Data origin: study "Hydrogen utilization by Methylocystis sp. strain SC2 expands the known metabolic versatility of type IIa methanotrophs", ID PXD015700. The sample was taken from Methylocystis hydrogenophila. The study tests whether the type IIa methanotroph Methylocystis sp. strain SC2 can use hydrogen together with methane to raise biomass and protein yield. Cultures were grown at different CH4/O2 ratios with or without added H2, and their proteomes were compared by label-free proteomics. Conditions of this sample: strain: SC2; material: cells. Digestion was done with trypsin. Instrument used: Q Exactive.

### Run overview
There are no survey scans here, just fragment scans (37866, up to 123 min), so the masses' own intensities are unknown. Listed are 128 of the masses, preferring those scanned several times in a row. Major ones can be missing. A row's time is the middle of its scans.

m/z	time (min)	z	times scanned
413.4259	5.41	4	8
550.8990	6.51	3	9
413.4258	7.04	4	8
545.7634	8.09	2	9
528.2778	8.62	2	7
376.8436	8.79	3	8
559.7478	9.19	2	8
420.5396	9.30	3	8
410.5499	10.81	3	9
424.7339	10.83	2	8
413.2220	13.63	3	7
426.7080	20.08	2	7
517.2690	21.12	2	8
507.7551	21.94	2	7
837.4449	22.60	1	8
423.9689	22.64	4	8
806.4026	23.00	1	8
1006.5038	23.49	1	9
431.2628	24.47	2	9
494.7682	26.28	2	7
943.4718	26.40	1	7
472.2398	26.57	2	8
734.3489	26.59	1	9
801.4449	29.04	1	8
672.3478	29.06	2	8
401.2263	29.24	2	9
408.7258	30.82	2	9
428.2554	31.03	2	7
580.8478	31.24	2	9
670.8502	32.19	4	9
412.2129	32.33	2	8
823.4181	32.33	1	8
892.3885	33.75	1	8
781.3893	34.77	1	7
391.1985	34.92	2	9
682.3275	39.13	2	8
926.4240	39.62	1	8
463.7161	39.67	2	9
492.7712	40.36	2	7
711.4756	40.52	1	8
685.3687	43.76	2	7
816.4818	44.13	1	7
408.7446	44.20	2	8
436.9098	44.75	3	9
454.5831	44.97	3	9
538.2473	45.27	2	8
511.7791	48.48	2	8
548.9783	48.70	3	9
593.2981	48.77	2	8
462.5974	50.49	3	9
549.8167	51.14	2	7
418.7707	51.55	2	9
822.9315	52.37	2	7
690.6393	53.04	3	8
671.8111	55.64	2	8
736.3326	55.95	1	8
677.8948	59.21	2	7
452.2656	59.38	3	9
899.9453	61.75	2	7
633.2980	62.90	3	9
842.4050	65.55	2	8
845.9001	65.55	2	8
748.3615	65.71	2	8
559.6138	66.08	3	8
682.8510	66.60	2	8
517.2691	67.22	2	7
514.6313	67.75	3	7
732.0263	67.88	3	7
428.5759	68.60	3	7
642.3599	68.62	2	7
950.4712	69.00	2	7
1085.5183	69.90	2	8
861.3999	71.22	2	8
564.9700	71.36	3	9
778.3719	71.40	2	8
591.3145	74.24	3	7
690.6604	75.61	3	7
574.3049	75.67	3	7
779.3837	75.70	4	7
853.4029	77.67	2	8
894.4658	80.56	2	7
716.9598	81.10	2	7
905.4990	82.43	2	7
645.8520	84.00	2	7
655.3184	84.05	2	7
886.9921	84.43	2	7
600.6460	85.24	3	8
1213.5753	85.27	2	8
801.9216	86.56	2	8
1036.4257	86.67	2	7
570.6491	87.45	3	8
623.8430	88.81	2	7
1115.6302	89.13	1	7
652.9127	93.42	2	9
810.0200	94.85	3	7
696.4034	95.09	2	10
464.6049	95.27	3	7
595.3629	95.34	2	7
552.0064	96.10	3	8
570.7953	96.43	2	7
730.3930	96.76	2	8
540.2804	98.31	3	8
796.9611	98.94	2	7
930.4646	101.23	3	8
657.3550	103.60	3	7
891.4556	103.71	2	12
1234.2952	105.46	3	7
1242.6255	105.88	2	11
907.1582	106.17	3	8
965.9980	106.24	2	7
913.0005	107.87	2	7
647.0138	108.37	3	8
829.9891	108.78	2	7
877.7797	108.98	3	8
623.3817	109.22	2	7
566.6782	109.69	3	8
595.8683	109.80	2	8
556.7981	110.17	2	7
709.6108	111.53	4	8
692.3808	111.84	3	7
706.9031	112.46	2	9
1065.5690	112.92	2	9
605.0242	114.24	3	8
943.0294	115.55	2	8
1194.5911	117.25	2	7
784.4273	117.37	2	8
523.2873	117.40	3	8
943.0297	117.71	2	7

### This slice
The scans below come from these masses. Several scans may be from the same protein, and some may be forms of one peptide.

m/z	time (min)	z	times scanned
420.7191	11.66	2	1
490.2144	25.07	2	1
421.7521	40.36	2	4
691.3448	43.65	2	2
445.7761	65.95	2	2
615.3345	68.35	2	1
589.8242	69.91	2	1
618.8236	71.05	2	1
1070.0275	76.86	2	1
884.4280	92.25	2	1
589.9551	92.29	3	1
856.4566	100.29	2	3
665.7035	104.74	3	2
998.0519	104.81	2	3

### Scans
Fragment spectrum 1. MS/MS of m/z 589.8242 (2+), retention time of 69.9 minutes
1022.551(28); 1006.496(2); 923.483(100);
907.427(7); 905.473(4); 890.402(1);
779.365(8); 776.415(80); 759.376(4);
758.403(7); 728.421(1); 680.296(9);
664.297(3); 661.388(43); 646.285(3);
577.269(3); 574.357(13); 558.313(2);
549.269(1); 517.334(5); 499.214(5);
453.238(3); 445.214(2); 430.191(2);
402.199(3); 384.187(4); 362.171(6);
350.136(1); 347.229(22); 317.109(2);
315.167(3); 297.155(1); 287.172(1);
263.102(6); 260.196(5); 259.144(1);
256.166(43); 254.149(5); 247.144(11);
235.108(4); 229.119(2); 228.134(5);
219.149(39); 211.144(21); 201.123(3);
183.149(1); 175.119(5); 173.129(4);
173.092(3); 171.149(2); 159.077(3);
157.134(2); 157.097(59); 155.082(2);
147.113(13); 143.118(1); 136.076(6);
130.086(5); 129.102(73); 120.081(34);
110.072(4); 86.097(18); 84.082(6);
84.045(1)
Peak annotations:
mz,ion
84.082,immonium K-NH3
86.097,immonium L/I
120.081,immonium F
129.102,a(2)
130.086,y(1)-NH3
147.113,y(1)
157.097,b(2)
173.129,int(IS-CO)
201.123,int(IS)
219.149,int(VF-CO)
228.134,int(GGI)
235.108,int(FD-CO)
247.144,int(VF)
256.166,b(3)
260.196,y(2)
263.102,int(FD)
315.167,int(SGGI)
317.109,int(DSGG)
347.229,y(3)
350.136,int(FDS)
362.171,int(VFD)
453.238,y(9)-H2O²⁺
517.334,y(5)
574.357,y(6)
661.388,y(7)
758.403,y(8)-H2O
776.415,y(8)
905.473,y(9)-H2O
923.483,y(9)
1022.551,y(10)
Top candidate: GVVFDSGGISIK
Match probability: 99%

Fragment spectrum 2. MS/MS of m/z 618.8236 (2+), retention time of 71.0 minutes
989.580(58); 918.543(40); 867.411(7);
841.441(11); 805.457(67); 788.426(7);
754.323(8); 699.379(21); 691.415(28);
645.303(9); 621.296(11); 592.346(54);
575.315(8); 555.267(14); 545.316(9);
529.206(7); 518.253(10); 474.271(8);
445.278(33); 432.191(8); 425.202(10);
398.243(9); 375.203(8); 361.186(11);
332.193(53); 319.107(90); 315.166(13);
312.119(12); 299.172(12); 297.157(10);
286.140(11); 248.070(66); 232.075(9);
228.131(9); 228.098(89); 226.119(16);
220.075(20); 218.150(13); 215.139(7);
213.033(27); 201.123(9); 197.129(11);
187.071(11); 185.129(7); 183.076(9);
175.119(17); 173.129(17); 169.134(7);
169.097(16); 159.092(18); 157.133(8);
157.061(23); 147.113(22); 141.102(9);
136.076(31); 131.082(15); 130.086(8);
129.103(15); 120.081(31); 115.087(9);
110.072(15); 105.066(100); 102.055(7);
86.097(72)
Peak annotations:
mz,ion
86.097,immonium L/I
120.081,immonium F
129.103,y(1)-H2O
130.086,y(1)-NH3
147.113,y(1)
157.133,int(AL-CO)
185.129,int(AL)
201.123,y(2)-NH3
218.150,y(2)
220.075,a(2)
232.075,int(C[+57.0215]A)
248.070,b(2)
299.172,int(ALN)
315.166,y(3)-NH3
319.107,b(3)
332.193,y(3)
361.186,int(NVF)
375.203,int(FIN)
398.243,int(ALNV)
432.191,b(4)
445.278,y(4)
474.271,int(LNVF)
529.206,b(5)-NH3
592.346,y(5)
645.303,b(6)
691.415,y(6)
788.426,y(7)-NH3
805.457,y(7)
918.543,y(8)
989.580,y(9)
Top candidate: SC[+57.0215]ALNVFINAK
Match probability: 99%

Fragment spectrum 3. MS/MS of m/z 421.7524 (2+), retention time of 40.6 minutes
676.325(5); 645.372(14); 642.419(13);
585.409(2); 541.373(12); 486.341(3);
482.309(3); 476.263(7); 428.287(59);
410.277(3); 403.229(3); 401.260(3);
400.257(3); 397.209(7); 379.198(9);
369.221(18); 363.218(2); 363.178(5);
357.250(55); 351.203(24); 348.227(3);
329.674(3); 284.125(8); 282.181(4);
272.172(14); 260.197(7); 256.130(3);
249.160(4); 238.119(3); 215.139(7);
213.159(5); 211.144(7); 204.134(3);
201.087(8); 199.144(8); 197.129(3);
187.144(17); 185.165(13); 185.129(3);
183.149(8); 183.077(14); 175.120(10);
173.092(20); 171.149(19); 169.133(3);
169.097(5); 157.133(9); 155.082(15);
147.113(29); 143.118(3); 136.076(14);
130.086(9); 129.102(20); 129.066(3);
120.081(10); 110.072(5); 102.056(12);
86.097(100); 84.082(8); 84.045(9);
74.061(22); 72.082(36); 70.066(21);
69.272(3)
Peak annotations:
mz,ion
70.066,immonium P
74.061,immonium T
84.045,immonium E-H2O
84.082,immonium K-NH3
86.097,immonium L/I
102.056,a(1)
129.102,y(1)-H2O
130.086,y(1)-NH3
147.113,y(1)
157.133,int(LA-CO)
169.097,int(AP)
173.092,a(2)
183.077,b(2)-H2O
183.149,int(PL-CO)
185.129,int(LA)
187.144,int(TL-CO)
197.129,int(TL-H2O)
201.087,b(2)
211.144,int(PL)
215.139,int(TL)
260.197,y(2)
282.181,int(LAP)
284.125,b(3)-H2O
348.227,y(7)-H2O²⁺
357.250,y(3)
397.209,b(4)-H2O
410.277,y(4)-H2O
428.287,y(4)
541.373,y(5)
642.419,y(6)
Top candidate: EATLAPLK
Match probability: 99%

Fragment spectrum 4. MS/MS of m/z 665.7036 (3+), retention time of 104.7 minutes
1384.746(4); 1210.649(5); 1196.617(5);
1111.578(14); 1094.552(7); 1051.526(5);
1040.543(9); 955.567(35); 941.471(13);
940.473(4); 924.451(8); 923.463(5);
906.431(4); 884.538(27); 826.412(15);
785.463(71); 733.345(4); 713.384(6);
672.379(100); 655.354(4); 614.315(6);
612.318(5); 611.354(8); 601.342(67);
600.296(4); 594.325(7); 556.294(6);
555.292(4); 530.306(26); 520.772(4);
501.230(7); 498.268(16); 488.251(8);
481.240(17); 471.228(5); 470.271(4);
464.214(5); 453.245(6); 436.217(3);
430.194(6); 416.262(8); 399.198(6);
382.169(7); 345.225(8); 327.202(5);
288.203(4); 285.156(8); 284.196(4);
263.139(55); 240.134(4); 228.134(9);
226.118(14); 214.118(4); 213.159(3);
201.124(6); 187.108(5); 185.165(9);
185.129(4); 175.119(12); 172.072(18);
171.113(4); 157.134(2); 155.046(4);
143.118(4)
Peak annotations:
mz,ion
143.118,int(VA-CO)
155.046,b(2)-NH3
157.134,int(LA-CO)
171.113,int(VA)
172.072,b(2)
175.119,y(1)
185.129,int(LA)
185.165,int(VI-CO)
201.124,int(IS)
213.159,int(VI)
214.118,int(NV)
228.134,int(NL)
284.196,int(AVL)
285.156,b(3)
288.203,y(2)
327.202,int(LNV)
345.225,y(3)
382.169,b(4)-NH3
399.198,b(4)
416.262,y(4)
470.271,a(5)
481.240,b(5)-NH3
498.268,b(5)
530.306,y(5)
594.325,b(6)-NH3
601.342,y(6)
611.354,b(6)
655.354,y(7)-NH3
672.379,y(7)
785.463,y(8)
884.538,y(9)
923.463,b(10)-H2O
924.451,b(10)-NH3
941.471,b(10)
955.567,y(10)
1040.543,b(11)
1094.552,b(12)-NH3
1111.578,b(12)
1210.649,b(13)
1384.746,y(15)
Top candidate: GNLNVISDAGVAVLAANAGLR
Match probability: 99%

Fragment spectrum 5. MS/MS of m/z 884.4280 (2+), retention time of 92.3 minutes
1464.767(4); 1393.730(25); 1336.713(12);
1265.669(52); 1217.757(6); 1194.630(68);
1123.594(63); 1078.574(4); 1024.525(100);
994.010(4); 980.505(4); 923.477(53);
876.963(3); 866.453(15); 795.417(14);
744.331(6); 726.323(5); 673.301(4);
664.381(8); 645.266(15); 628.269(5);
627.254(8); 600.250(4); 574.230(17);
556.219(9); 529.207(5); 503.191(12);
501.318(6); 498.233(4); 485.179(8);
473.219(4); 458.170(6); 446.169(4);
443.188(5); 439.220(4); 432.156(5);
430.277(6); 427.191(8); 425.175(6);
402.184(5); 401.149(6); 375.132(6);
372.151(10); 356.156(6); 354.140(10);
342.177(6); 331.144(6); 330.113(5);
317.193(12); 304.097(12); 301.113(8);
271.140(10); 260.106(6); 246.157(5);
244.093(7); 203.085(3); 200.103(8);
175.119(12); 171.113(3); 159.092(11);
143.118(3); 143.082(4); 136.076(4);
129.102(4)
Peak annotations:
mz,ion
136.076,immonium Y
143.082,int(AA)
143.118,int(AV-CO)
171.113,int(AV)
175.119,y(1)
200.103,int(AGA)
203.085,int(MA)
246.157,y(2)
260.106,int(MAG)
271.140,int(AGAA)
304.097,b(3)
317.193,y(3)
331.144,int(MAGA)
375.132,b(4)
430.277,y(4)
432.156,b(5)
485.179,b(6)-H2O
501.318,y(5)
503.191,b(6)
556.219,b(7)-H2O
574.230,b(7)
627.254,b(8)-H2O
645.266,b(8)
664.381,y(6)
726.323,b(9)-H2O
744.331,b(9)
795.417,y(7)
866.453,y(8)
923.477,y(9)
1024.525,y(10)
1123.594,y(11)
1194.630,y(12)
1265.669,y(13)
1336.713,y(14)
1393.730,y(15)
1464.767,y(16)
Top candidate: GDMAGAAAVTGAMYAIAAR
Match probability: 99%

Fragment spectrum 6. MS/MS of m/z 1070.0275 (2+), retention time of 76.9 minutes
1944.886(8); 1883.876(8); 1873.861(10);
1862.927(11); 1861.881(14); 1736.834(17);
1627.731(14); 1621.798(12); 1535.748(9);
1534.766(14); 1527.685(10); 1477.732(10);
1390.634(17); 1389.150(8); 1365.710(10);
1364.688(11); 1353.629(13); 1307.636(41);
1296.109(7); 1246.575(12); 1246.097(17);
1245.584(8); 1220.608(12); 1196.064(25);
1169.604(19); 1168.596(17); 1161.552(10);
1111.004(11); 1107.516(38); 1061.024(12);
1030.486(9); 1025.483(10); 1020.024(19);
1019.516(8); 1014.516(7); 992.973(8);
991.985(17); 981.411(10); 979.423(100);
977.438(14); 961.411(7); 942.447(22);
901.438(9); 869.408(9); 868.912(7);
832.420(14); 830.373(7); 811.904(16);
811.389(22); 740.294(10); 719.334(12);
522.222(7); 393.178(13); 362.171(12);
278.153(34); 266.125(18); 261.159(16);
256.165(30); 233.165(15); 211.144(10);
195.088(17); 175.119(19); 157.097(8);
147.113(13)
Relative to scan 1, this peptide measures about 960.41 Da heavier. Recurring here: that scan's b(2), b(3) and y(1). Shifted by that mass: that scan's y(2) to 1220.608 (y(11) here), y(3) to 1307.636 (y(12) here), y(5) to 1477.732 (y(14) here), y(6) to 1534.766 (y(15) here), y(7) to 1621.798 (y(16) here).
Peak annotations:
mz,ion
147.113,y(1)
157.097,b(2)
256.165,b(3)
278.153,y(2)
362.171,int(VFD)
393.178,y(3)
522.222,y(4)
719.334,b(8)
740.294,y(6)
811.389,y(16)²⁺
832.420,b(9)
868.912,y(17)²⁺
869.408,y(17)²⁺ iso1
901.438,b(10)-H2O
942.447,y(18)²⁺
961.411,y(9)-H2O
979.423,y(9)
991.985,y(19)²⁺
1014.516,b(11)-H2O
1061.024,precursor-H2O²⁺
1107.516,y(10)
1220.608,y(11)
1307.636,y(12)
1477.732,y(14)
1534.766,y(15)
1621.798,y(16)
1736.834,y(17)
1861.881,b(19)
1883.876,y(18)
Top candidate: GVVFDSGGISIKPAASMEDMK
Match probability: 99%

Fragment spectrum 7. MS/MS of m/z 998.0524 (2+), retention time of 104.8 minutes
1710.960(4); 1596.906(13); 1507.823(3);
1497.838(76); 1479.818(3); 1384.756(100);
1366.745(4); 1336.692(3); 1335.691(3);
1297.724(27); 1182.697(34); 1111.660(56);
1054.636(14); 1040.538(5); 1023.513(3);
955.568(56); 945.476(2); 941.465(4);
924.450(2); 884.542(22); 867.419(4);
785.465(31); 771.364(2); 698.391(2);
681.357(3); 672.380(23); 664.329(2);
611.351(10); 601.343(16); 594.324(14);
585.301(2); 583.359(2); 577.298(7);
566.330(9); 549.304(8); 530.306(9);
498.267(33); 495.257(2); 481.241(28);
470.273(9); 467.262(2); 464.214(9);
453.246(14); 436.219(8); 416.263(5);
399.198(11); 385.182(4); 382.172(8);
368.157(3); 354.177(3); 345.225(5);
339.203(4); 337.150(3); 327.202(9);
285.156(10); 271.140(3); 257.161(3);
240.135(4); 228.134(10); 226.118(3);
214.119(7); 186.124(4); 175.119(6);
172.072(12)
The same neutral mass as scan 4, in a different charge state and at about the same time. Recurring here: scan 4's y(3), y(4), y(5), y(6), y(7), y(8), y(10) and y(15).
Peak annotations:
mz,ion
172.072,b(2)
175.119,y(1)
186.124,int(NV-CO)
214.119,int(NV)
228.134,int(NL)
257.161,a(3)
285.156,b(3)
327.202,int(LNV)
345.225,y(3)
382.172,b(4)-NH3
399.198,b(4)
416.263,y(4)
470.273,a(5)
481.241,b(5)-NH3
498.267,b(5)
530.306,y(5)
583.359,a(6)
594.324,b(6)-NH3
601.343,y(6)
611.351,b(6)
672.380,y(7)
681.357,b(7)-NH3
785.465,y(8)
867.419,b(9)-NH3
924.450,b(10)-NH3
941.465,b(10)
955.568,y(10)
1023.513,b(11)-NH3
1040.538,b(11)
1054.636,y(11)
1111.660,y(12)
1182.697,y(13)
1297.724,y(14)
1366.745,y(15)-H2O
1384.756,y(15)
1479.818,y(16)-H2O
1497.838,y(16)
1596.906,y(17)
1710.960,y(18)
Top candidate: GNLNVISDAGVAVLAANAGLR
Match probability: 98%

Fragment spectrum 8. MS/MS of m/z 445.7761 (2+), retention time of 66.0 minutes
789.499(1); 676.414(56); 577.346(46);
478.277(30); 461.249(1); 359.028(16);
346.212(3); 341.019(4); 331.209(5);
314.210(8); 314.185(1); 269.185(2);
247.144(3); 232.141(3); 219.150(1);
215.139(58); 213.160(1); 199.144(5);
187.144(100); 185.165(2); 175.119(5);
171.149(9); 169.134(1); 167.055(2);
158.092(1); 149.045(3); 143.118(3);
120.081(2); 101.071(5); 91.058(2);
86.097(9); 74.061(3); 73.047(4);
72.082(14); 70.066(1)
Peak annotations:
mz,ion
72.082,immonium V
74.061,a(1)
86.097,immonium L/I
120.081,immonium F
158.092,y(1)-NH3
171.149,int(VV-CO)
175.119,y(1)
185.165,int(LV-CO)
187.144,a(2)
199.144,int(VV)
213.160,int(LV)
215.139,b(2)
219.150,int(VF-CO)
232.141,y(2)
247.144,int(VF)
314.185,y(3)-NH3
314.210,b(3)
331.209,y(3)
346.212,int(VVF)
461.249,y(4)-NH3
478.277,y(4)
577.346,y(5)
676.414,y(6)
789.499,y(7)
Top candidate: TLVVFVGR
Match probability: 99%

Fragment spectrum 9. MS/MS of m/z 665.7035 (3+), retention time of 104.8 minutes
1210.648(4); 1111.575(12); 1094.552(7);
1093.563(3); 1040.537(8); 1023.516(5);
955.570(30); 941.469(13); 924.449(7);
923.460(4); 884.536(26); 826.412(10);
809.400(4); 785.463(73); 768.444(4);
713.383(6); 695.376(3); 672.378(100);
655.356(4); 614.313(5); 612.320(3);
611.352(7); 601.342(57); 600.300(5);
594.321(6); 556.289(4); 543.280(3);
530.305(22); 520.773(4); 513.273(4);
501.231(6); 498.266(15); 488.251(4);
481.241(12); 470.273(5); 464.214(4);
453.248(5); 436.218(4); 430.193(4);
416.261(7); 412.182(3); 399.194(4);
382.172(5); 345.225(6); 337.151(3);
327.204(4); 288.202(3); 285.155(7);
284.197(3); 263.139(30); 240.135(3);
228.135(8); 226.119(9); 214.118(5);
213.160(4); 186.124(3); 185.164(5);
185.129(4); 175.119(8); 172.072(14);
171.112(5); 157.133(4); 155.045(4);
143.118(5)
The same precursor as scan 4 and at about the same time. The peaks in common include that scan's y(3), y(4), y(5), y(6), y(7), y(8), y(9) and y(10).
Peak annotations:
mz,ion
143.118,int(VA-CO)
155.045,b(2)-NH3
157.133,int(LA-CO)
171.112,int(VA)
172.072,b(2)
175.119,y(1)
185.129,int(LA)
185.164,int(VI-CO)
186.124,int(NV-CO)
213.160,int(VI)
214.118,int(NV)
228.135,int(NL)
284.197,int(AVL)
285.155,b(3)
288.202,y(2)
327.204,int(LNV)
345.225,y(3)
382.172,b(4)-NH3
416.261,y(4)
470.273,a(5)
481.241,b(5)-NH3
498.266,b(5)
513.273,y(5)-NH3
530.305,y(5)
594.321,b(6)-NH3
601.342,y(6)
611.352,b(6)
655.356,y(7)-NH3
672.378,y(7)
768.444,y(8)-NH3
785.463,y(8)
884.536,y(9)
923.460,b(10)-H2O
924.449,b(10)-NH3
941.469,b(10)
955.570,y(10)
1023.516,b(11)-NH3
1040.537,b(11)
1093.563,b(12)-H2O
1094.552,b(12)-NH3
1111.575,b(12)
1210.648,b(13)
Top candidate: GNLNVISDAGVAVLAANAGLR
Match probability: 99%

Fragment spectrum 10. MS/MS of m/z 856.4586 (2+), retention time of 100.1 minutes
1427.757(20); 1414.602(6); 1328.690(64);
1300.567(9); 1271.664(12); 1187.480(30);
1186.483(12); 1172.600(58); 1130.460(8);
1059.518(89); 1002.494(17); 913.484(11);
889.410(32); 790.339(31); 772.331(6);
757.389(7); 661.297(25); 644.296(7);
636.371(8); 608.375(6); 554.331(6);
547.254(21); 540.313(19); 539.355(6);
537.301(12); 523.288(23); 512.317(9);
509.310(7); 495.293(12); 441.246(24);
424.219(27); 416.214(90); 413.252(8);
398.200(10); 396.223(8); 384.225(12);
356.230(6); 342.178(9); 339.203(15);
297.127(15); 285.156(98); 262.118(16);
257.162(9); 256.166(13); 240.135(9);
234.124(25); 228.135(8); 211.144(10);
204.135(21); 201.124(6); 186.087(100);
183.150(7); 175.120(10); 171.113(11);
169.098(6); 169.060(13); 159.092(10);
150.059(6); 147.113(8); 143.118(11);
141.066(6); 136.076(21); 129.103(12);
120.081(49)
Peak annotations:
mz,ion
129.103,y(1)-H2O
143.118,int(LG-CO)
147.113,y(1)
169.060,b(2)-NH3
171.113,int(LG)
186.087,b(2)
204.135,y(2)
256.166,int(VVG)
257.162,a(3)
285.156,b(3)
356.230,a(4)
384.225,b(4)
398.200,y(4)-H2O
413.252,a(5)
416.214,y(4)
424.219,b(5)-NH3
441.246,b(5)
512.317,a(6)
523.288,b(6)-NH3
540.313,b(6)
547.254,y(5)
636.371,b(7)-NH3
661.297,y(6)
772.331,y(7)-H2O
790.339,y(7)
889.410,y(8)
1002.494,y(9)
1059.518,y(10)
1172.600,y(11)
1271.664,y(12)
1328.690,y(13)
1427.757,y(14)
Top candidate: ANVVGVLGLVENMPDGK
Match probability: 99%

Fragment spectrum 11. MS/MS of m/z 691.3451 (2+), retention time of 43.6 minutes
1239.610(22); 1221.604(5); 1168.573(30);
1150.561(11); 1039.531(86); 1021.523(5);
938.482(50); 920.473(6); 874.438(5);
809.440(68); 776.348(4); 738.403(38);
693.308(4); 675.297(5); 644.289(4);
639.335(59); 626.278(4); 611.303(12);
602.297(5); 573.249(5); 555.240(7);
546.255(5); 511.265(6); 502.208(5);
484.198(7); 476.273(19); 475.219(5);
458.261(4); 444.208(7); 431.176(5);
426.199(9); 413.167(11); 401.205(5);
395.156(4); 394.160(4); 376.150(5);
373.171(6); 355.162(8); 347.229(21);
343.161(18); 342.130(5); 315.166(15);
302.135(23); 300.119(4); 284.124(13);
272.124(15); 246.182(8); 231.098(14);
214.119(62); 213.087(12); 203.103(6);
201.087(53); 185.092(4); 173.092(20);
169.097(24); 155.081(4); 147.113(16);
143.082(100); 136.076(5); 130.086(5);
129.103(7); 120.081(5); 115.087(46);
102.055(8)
Peak annotations:
mz,ion
102.055,immonium E
115.087,a(2)
129.103,y(1)-H2O
130.086,y(1)-NH3
136.076,immonium Y
143.082,b(2)
147.113,y(1)
173.092,int(AE-CO)
201.087,int(AE)
203.103,int(ET-CO)
213.087,int(ET-H2O)
214.119,b(3)
231.098,int(ET)
246.182,y(2)
272.124,int(AAE)
284.124,int(AET-H2O)
302.135,int(AET)
315.166,a(4)
343.161,b(4)
347.229,y(3)
373.171,int(AAET)
376.150,int(YET-H2O)
394.160,int(YET)
401.205,int(TEAV)
426.199,b(5)-H2O
431.176,int(AETE)
444.208,b(5)
458.261,y(4)-H2O
476.273,y(4)
511.265,y(9)-H2O²⁺
555.240,b(6)-H2O
573.249,b(6)
611.303,y(11)-H2O²⁺
626.278,b(7)-H2O
639.335,y(5)
644.289,b(7)
738.403,y(6)
809.440,y(7)
920.473,y(8)-H2O
938.482,y(8)
1021.523,y(9)-H2O
1039.531,y(9)
1150.561,y(10)-H2O
1168.573,y(10)
1221.604,y(11)-H2O
1239.610,y(11)
Top candidate: AAAETEAVYETVK
Match probability: 99%

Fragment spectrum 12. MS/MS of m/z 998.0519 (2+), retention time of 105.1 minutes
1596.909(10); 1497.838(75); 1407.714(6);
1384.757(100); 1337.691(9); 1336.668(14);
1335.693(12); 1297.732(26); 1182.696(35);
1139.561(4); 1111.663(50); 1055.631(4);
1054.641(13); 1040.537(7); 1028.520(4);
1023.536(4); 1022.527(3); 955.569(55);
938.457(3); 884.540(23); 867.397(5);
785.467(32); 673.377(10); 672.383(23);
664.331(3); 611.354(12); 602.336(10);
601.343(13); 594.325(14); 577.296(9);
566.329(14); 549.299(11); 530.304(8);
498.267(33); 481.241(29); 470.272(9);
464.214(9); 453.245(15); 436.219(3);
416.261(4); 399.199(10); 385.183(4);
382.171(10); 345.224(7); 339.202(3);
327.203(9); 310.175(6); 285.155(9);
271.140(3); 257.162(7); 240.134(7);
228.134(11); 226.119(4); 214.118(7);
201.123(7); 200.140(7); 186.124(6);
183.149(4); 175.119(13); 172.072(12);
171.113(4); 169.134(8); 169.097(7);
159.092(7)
Same neutral mass as scan 4, in a different charge state and at about the same time. The peaks in common include that scan's y(4), y(5), y(6), y(7), y(8), y(9), y(10) and y(15).
Peak annotations:
mz,ion
171.113,int(VA)
172.072,b(2)
175.119,y(1)
186.124,int(NV-CO)
200.140,int(NL-CO)
201.123,int(IS)
214.118,int(NV)
228.134,int(NL)
257.162,a(3)
285.155,b(3)
327.203,int(LNV)
345.224,y(3)
382.171,b(4)-NH3
399.199,b(4)
416.261,y(4)
470.272,a(5)
481.241,b(5)-NH3
498.267,b(5)
530.304,y(5)
594.325,b(6)-NH3
601.343,y(6)
611.354,b(6)
672.383,y(7)
785.467,y(8)
884.540,y(9)
955.569,y(10)
1022.527,b(11)-H2O
1023.536,b(11)-H2O iso1
1040.537,b(11)
1054.641,y(11)
1111.663,y(12)
1182.696,y(13)
1297.732,y(14)
1384.757,y(15)
1497.838,y(16)
1596.909,y(17)
Top candidate: GNLNVISDAGVAVLAANAGLR
Match probability: 99%

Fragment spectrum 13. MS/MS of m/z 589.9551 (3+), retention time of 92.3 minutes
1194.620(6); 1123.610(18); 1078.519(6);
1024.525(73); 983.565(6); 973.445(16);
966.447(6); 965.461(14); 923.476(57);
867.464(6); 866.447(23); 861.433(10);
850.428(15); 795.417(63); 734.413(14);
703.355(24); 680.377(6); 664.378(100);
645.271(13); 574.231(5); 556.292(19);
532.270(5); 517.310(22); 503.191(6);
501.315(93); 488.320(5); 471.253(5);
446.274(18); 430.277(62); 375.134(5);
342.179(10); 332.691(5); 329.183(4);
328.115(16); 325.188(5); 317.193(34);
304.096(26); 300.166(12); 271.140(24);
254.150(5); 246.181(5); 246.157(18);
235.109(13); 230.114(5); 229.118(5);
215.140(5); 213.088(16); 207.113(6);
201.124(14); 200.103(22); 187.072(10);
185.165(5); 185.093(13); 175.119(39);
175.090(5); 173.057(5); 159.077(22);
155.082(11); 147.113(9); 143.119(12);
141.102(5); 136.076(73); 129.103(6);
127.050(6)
Same neutral mass as scan 5, at another charge and at about the same time. The peaks in common include scan 5's y(4), y(5), y(6), y(7), y(8), y(9), y(10) and y(12).
Peak annotations:
mz,ion
136.076,immonium Y
159.077,int(TG)
173.057,b(2)
175.119,y(1)
200.103,int(AGA)
201.124,int(VT)
207.113,int(YA-CO)
230.114,int(TGA)
235.109,int(YA)
246.157,y(2)
271.140,int(AGAA)
300.166,y(3)-NH3
304.096,b(3)
317.193,y(3)
329.183,int(AVTG)
332.691,y(6)²⁺
375.134,b(4)
430.277,y(4)
501.315,y(5)
503.191,b(6)
574.231,b(7)
645.271,b(8)
664.378,y(6)
795.417,y(7)
866.447,y(8)
923.476,y(9)
973.445,b(12)
1024.525,y(10)
1194.620,y(12)
Top candidate: GDMAGAAAVTGAMYAIAAR
Match probability: 99%
Probable second peptide in the scan: DPDFFAFYR [z=2] - b(2) 213.088, b(3) 328.115, y(4) 556.292, y(5) 703.355, y(6) 850.428

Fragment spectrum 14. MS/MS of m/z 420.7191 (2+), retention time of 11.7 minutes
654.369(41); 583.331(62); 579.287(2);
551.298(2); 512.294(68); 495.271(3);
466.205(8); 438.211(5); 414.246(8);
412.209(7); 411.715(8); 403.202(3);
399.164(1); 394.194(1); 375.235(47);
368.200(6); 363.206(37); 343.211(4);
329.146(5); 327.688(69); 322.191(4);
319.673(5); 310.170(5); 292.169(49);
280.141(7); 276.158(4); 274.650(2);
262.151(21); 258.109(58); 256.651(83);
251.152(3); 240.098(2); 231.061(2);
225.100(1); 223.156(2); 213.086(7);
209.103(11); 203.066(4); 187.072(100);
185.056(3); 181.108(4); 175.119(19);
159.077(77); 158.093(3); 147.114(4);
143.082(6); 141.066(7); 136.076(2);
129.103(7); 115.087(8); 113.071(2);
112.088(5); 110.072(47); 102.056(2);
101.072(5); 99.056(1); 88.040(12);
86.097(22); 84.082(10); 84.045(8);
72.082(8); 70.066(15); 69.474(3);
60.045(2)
Peak annotations:
mz,ion
60.045,immonium S
86.097,immonium L/I
88.040,a(1)
110.072,immonium H
112.088,immonium R-NH3
115.087,int(AA-CO)
143.082,int(AA)
158.093,y(1)-NH3
159.077,a(2)
175.119,y(1)
181.108,int(AH-CO)
187.072,b(2)
209.103,int(AH)
223.156,int(HL-CO)
240.098,b(3)-H2O
251.152,int(HL)
256.651,y(4)²⁺
258.109,b(3)
262.151,y(2)
280.141,int(AAH)
292.169,y(5)²⁺
327.688,y(6)²⁺
329.146,b(4)
363.206,y(7)²⁺
375.235,y(3)
411.715,precursor-H2O²⁺
412.209,precursor-NH3²⁺
438.211,a(5)
466.205,b(5)
495.271,y(4)-NH3
512.294,y(4)
551.298,a(6)
579.287,b(6)
583.331,y(5)
654.369,y(6)
Top candidate: DAAAHLSR
Match probability: 99%

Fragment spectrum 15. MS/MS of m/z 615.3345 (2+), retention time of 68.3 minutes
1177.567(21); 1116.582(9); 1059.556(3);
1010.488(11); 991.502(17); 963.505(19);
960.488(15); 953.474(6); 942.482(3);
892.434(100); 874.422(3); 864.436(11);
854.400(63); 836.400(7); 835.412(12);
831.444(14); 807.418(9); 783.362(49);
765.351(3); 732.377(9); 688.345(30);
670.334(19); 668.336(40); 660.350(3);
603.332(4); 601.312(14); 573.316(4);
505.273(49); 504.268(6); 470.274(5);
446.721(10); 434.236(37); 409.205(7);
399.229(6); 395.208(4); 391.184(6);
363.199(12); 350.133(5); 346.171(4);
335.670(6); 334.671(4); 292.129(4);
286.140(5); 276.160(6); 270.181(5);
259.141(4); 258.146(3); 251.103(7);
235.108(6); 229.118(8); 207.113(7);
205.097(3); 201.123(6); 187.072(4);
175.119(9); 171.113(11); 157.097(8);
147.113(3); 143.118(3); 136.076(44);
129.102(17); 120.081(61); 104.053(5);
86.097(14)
Peak annotations:
mz,ion
86.097,immonium L/I
129.102,y(1)-H2O
143.118,a(2)
147.113,y(1)
171.113,b(2)
258.146,y(2)-H2O
270.181,b(3)
276.160,y(2)
391.184,y(3)
399.229,b(4)
504.268,y(4)
603.332,y(5)
732.377,y(6)
831.444,y(7)
942.482,y(8)-H2O
960.488,y(8)
1059.556,y(9)
1116.582,y(10)
Top candidate: LGVEVEVLDEK
Match probability: 90%
Probable second peptide in the scan: RLEAMSFGVADYAASTR [z=3] - y(1) 175.119, y(3) 363.199, y(4) 434.236, b(4) 470.274, y(5) 505.273, b(5) 601.312, y(6) 668.336, b(6) 688.345, y(7) 783.362, b(7) 835.412, y(8) 854.400, b(8) 892.434, y(9) 953.474, b(9) 991.502, y(10) 1010.488, b(11) 1177.567

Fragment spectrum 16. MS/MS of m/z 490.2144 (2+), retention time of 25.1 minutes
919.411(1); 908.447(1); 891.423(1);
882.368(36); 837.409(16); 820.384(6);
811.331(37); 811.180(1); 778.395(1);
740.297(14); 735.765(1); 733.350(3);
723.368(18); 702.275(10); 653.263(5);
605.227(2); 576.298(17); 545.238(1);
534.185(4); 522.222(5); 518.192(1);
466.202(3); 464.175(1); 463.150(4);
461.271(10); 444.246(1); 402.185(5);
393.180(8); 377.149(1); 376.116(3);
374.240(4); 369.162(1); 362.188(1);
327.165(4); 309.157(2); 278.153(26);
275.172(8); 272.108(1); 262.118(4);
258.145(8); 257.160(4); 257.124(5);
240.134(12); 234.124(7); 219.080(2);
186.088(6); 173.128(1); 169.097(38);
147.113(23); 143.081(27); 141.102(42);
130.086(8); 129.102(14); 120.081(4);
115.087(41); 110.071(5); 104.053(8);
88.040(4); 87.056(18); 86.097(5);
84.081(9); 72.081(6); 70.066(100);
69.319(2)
Against scan 6, this peptide measures about 1159.63 Da lighter. Shared peaks include that scan's y(1), y(2), y(3), y(4) and y(6).
Peak annotations:
mz,ion
70.066,immonium P
84.081,immonium K-NH3
88.040,immonium D
104.053,immonium M
115.087,int(AA-CO)
129.102,y(1)-H2O
130.086,y(1)-NH3
141.102,a(2)
143.081,int(AA)
147.113,y(1)
169.097,b(2)
219.080,int(SM)
240.134,b(3)
278.153,y(2)
309.157,b(4)-H2O
327.165,b(4)
376.116,int(MED)
393.180,y(3)
463.150,int(SMED)
522.222,y(4)
653.263,y(5)
702.275,b(7)
740.297,y(6)
811.331,y(7)
882.368,y(8)
Top candidate: PAASMEDMK
Match probability: 99%

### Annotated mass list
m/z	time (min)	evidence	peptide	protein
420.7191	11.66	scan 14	DAAAHLSR	pepA
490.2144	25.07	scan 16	PAASMEDMK	pepA
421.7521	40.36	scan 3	EATLAPLK	Methenyltetrahydrofolate cyclohydrolase (A0A3G8M8M7)
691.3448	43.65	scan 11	AAAETEAVYETVK	Methenyltetrahydrofolate cyclohydrolase (A0A3G8M8M7)
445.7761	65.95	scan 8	TLVVFVGR	pepA
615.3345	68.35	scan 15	LGVEVEVLDEK	pepA
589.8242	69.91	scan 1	GVVFDSGGISIK	pepA
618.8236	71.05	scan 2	SC[+57.0215]ALNVFINAK	Methenyltetrahydrofolate cyclohydrolase (A0A3G8M8M7)
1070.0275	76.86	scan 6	GVVFDSGGISIKPAASMEDMK	pepA
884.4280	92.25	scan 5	GDMAGAAAVTGAMYAIAAR	pepA
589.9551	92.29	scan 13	GDMAGAAAVTGAMYAIAAR	pepA
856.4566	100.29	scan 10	ANVVGVLGLVENMPDGK	pepA
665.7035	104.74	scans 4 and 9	GNLNVISDAGVAVLAANAGLR	Methenyltetrahydrofolate cyclohydrolase (A0A3G8M8M7)
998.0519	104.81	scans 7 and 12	GNLNVISDAGVAVLAANAGLR	Methenyltetrahydrofolate cyclohydrolase (A0A3G8M8M7)

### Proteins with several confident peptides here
- Scans 1, 5, 6, 8, 10, 13, 14, 15 and 16: 8 peptides of Probable cytosol aminopeptidase (pepA, A0ABX6EDY8, Methylocystis rosea). These scans cover residues 30-37, 51-58, 229-239, 283-322 and 326-342 of its 516 residues.
- Scans 2, 3, 4, 7, 9, 11 and 12: 4 peptides of Methenyltetrahydrofolate cyclohydrolase (EHO51_12205, A0A3G8M8M7, Methylocystis rosea). These scans cover residues 114-121, 140-171 and 193-205 of its 210 residues.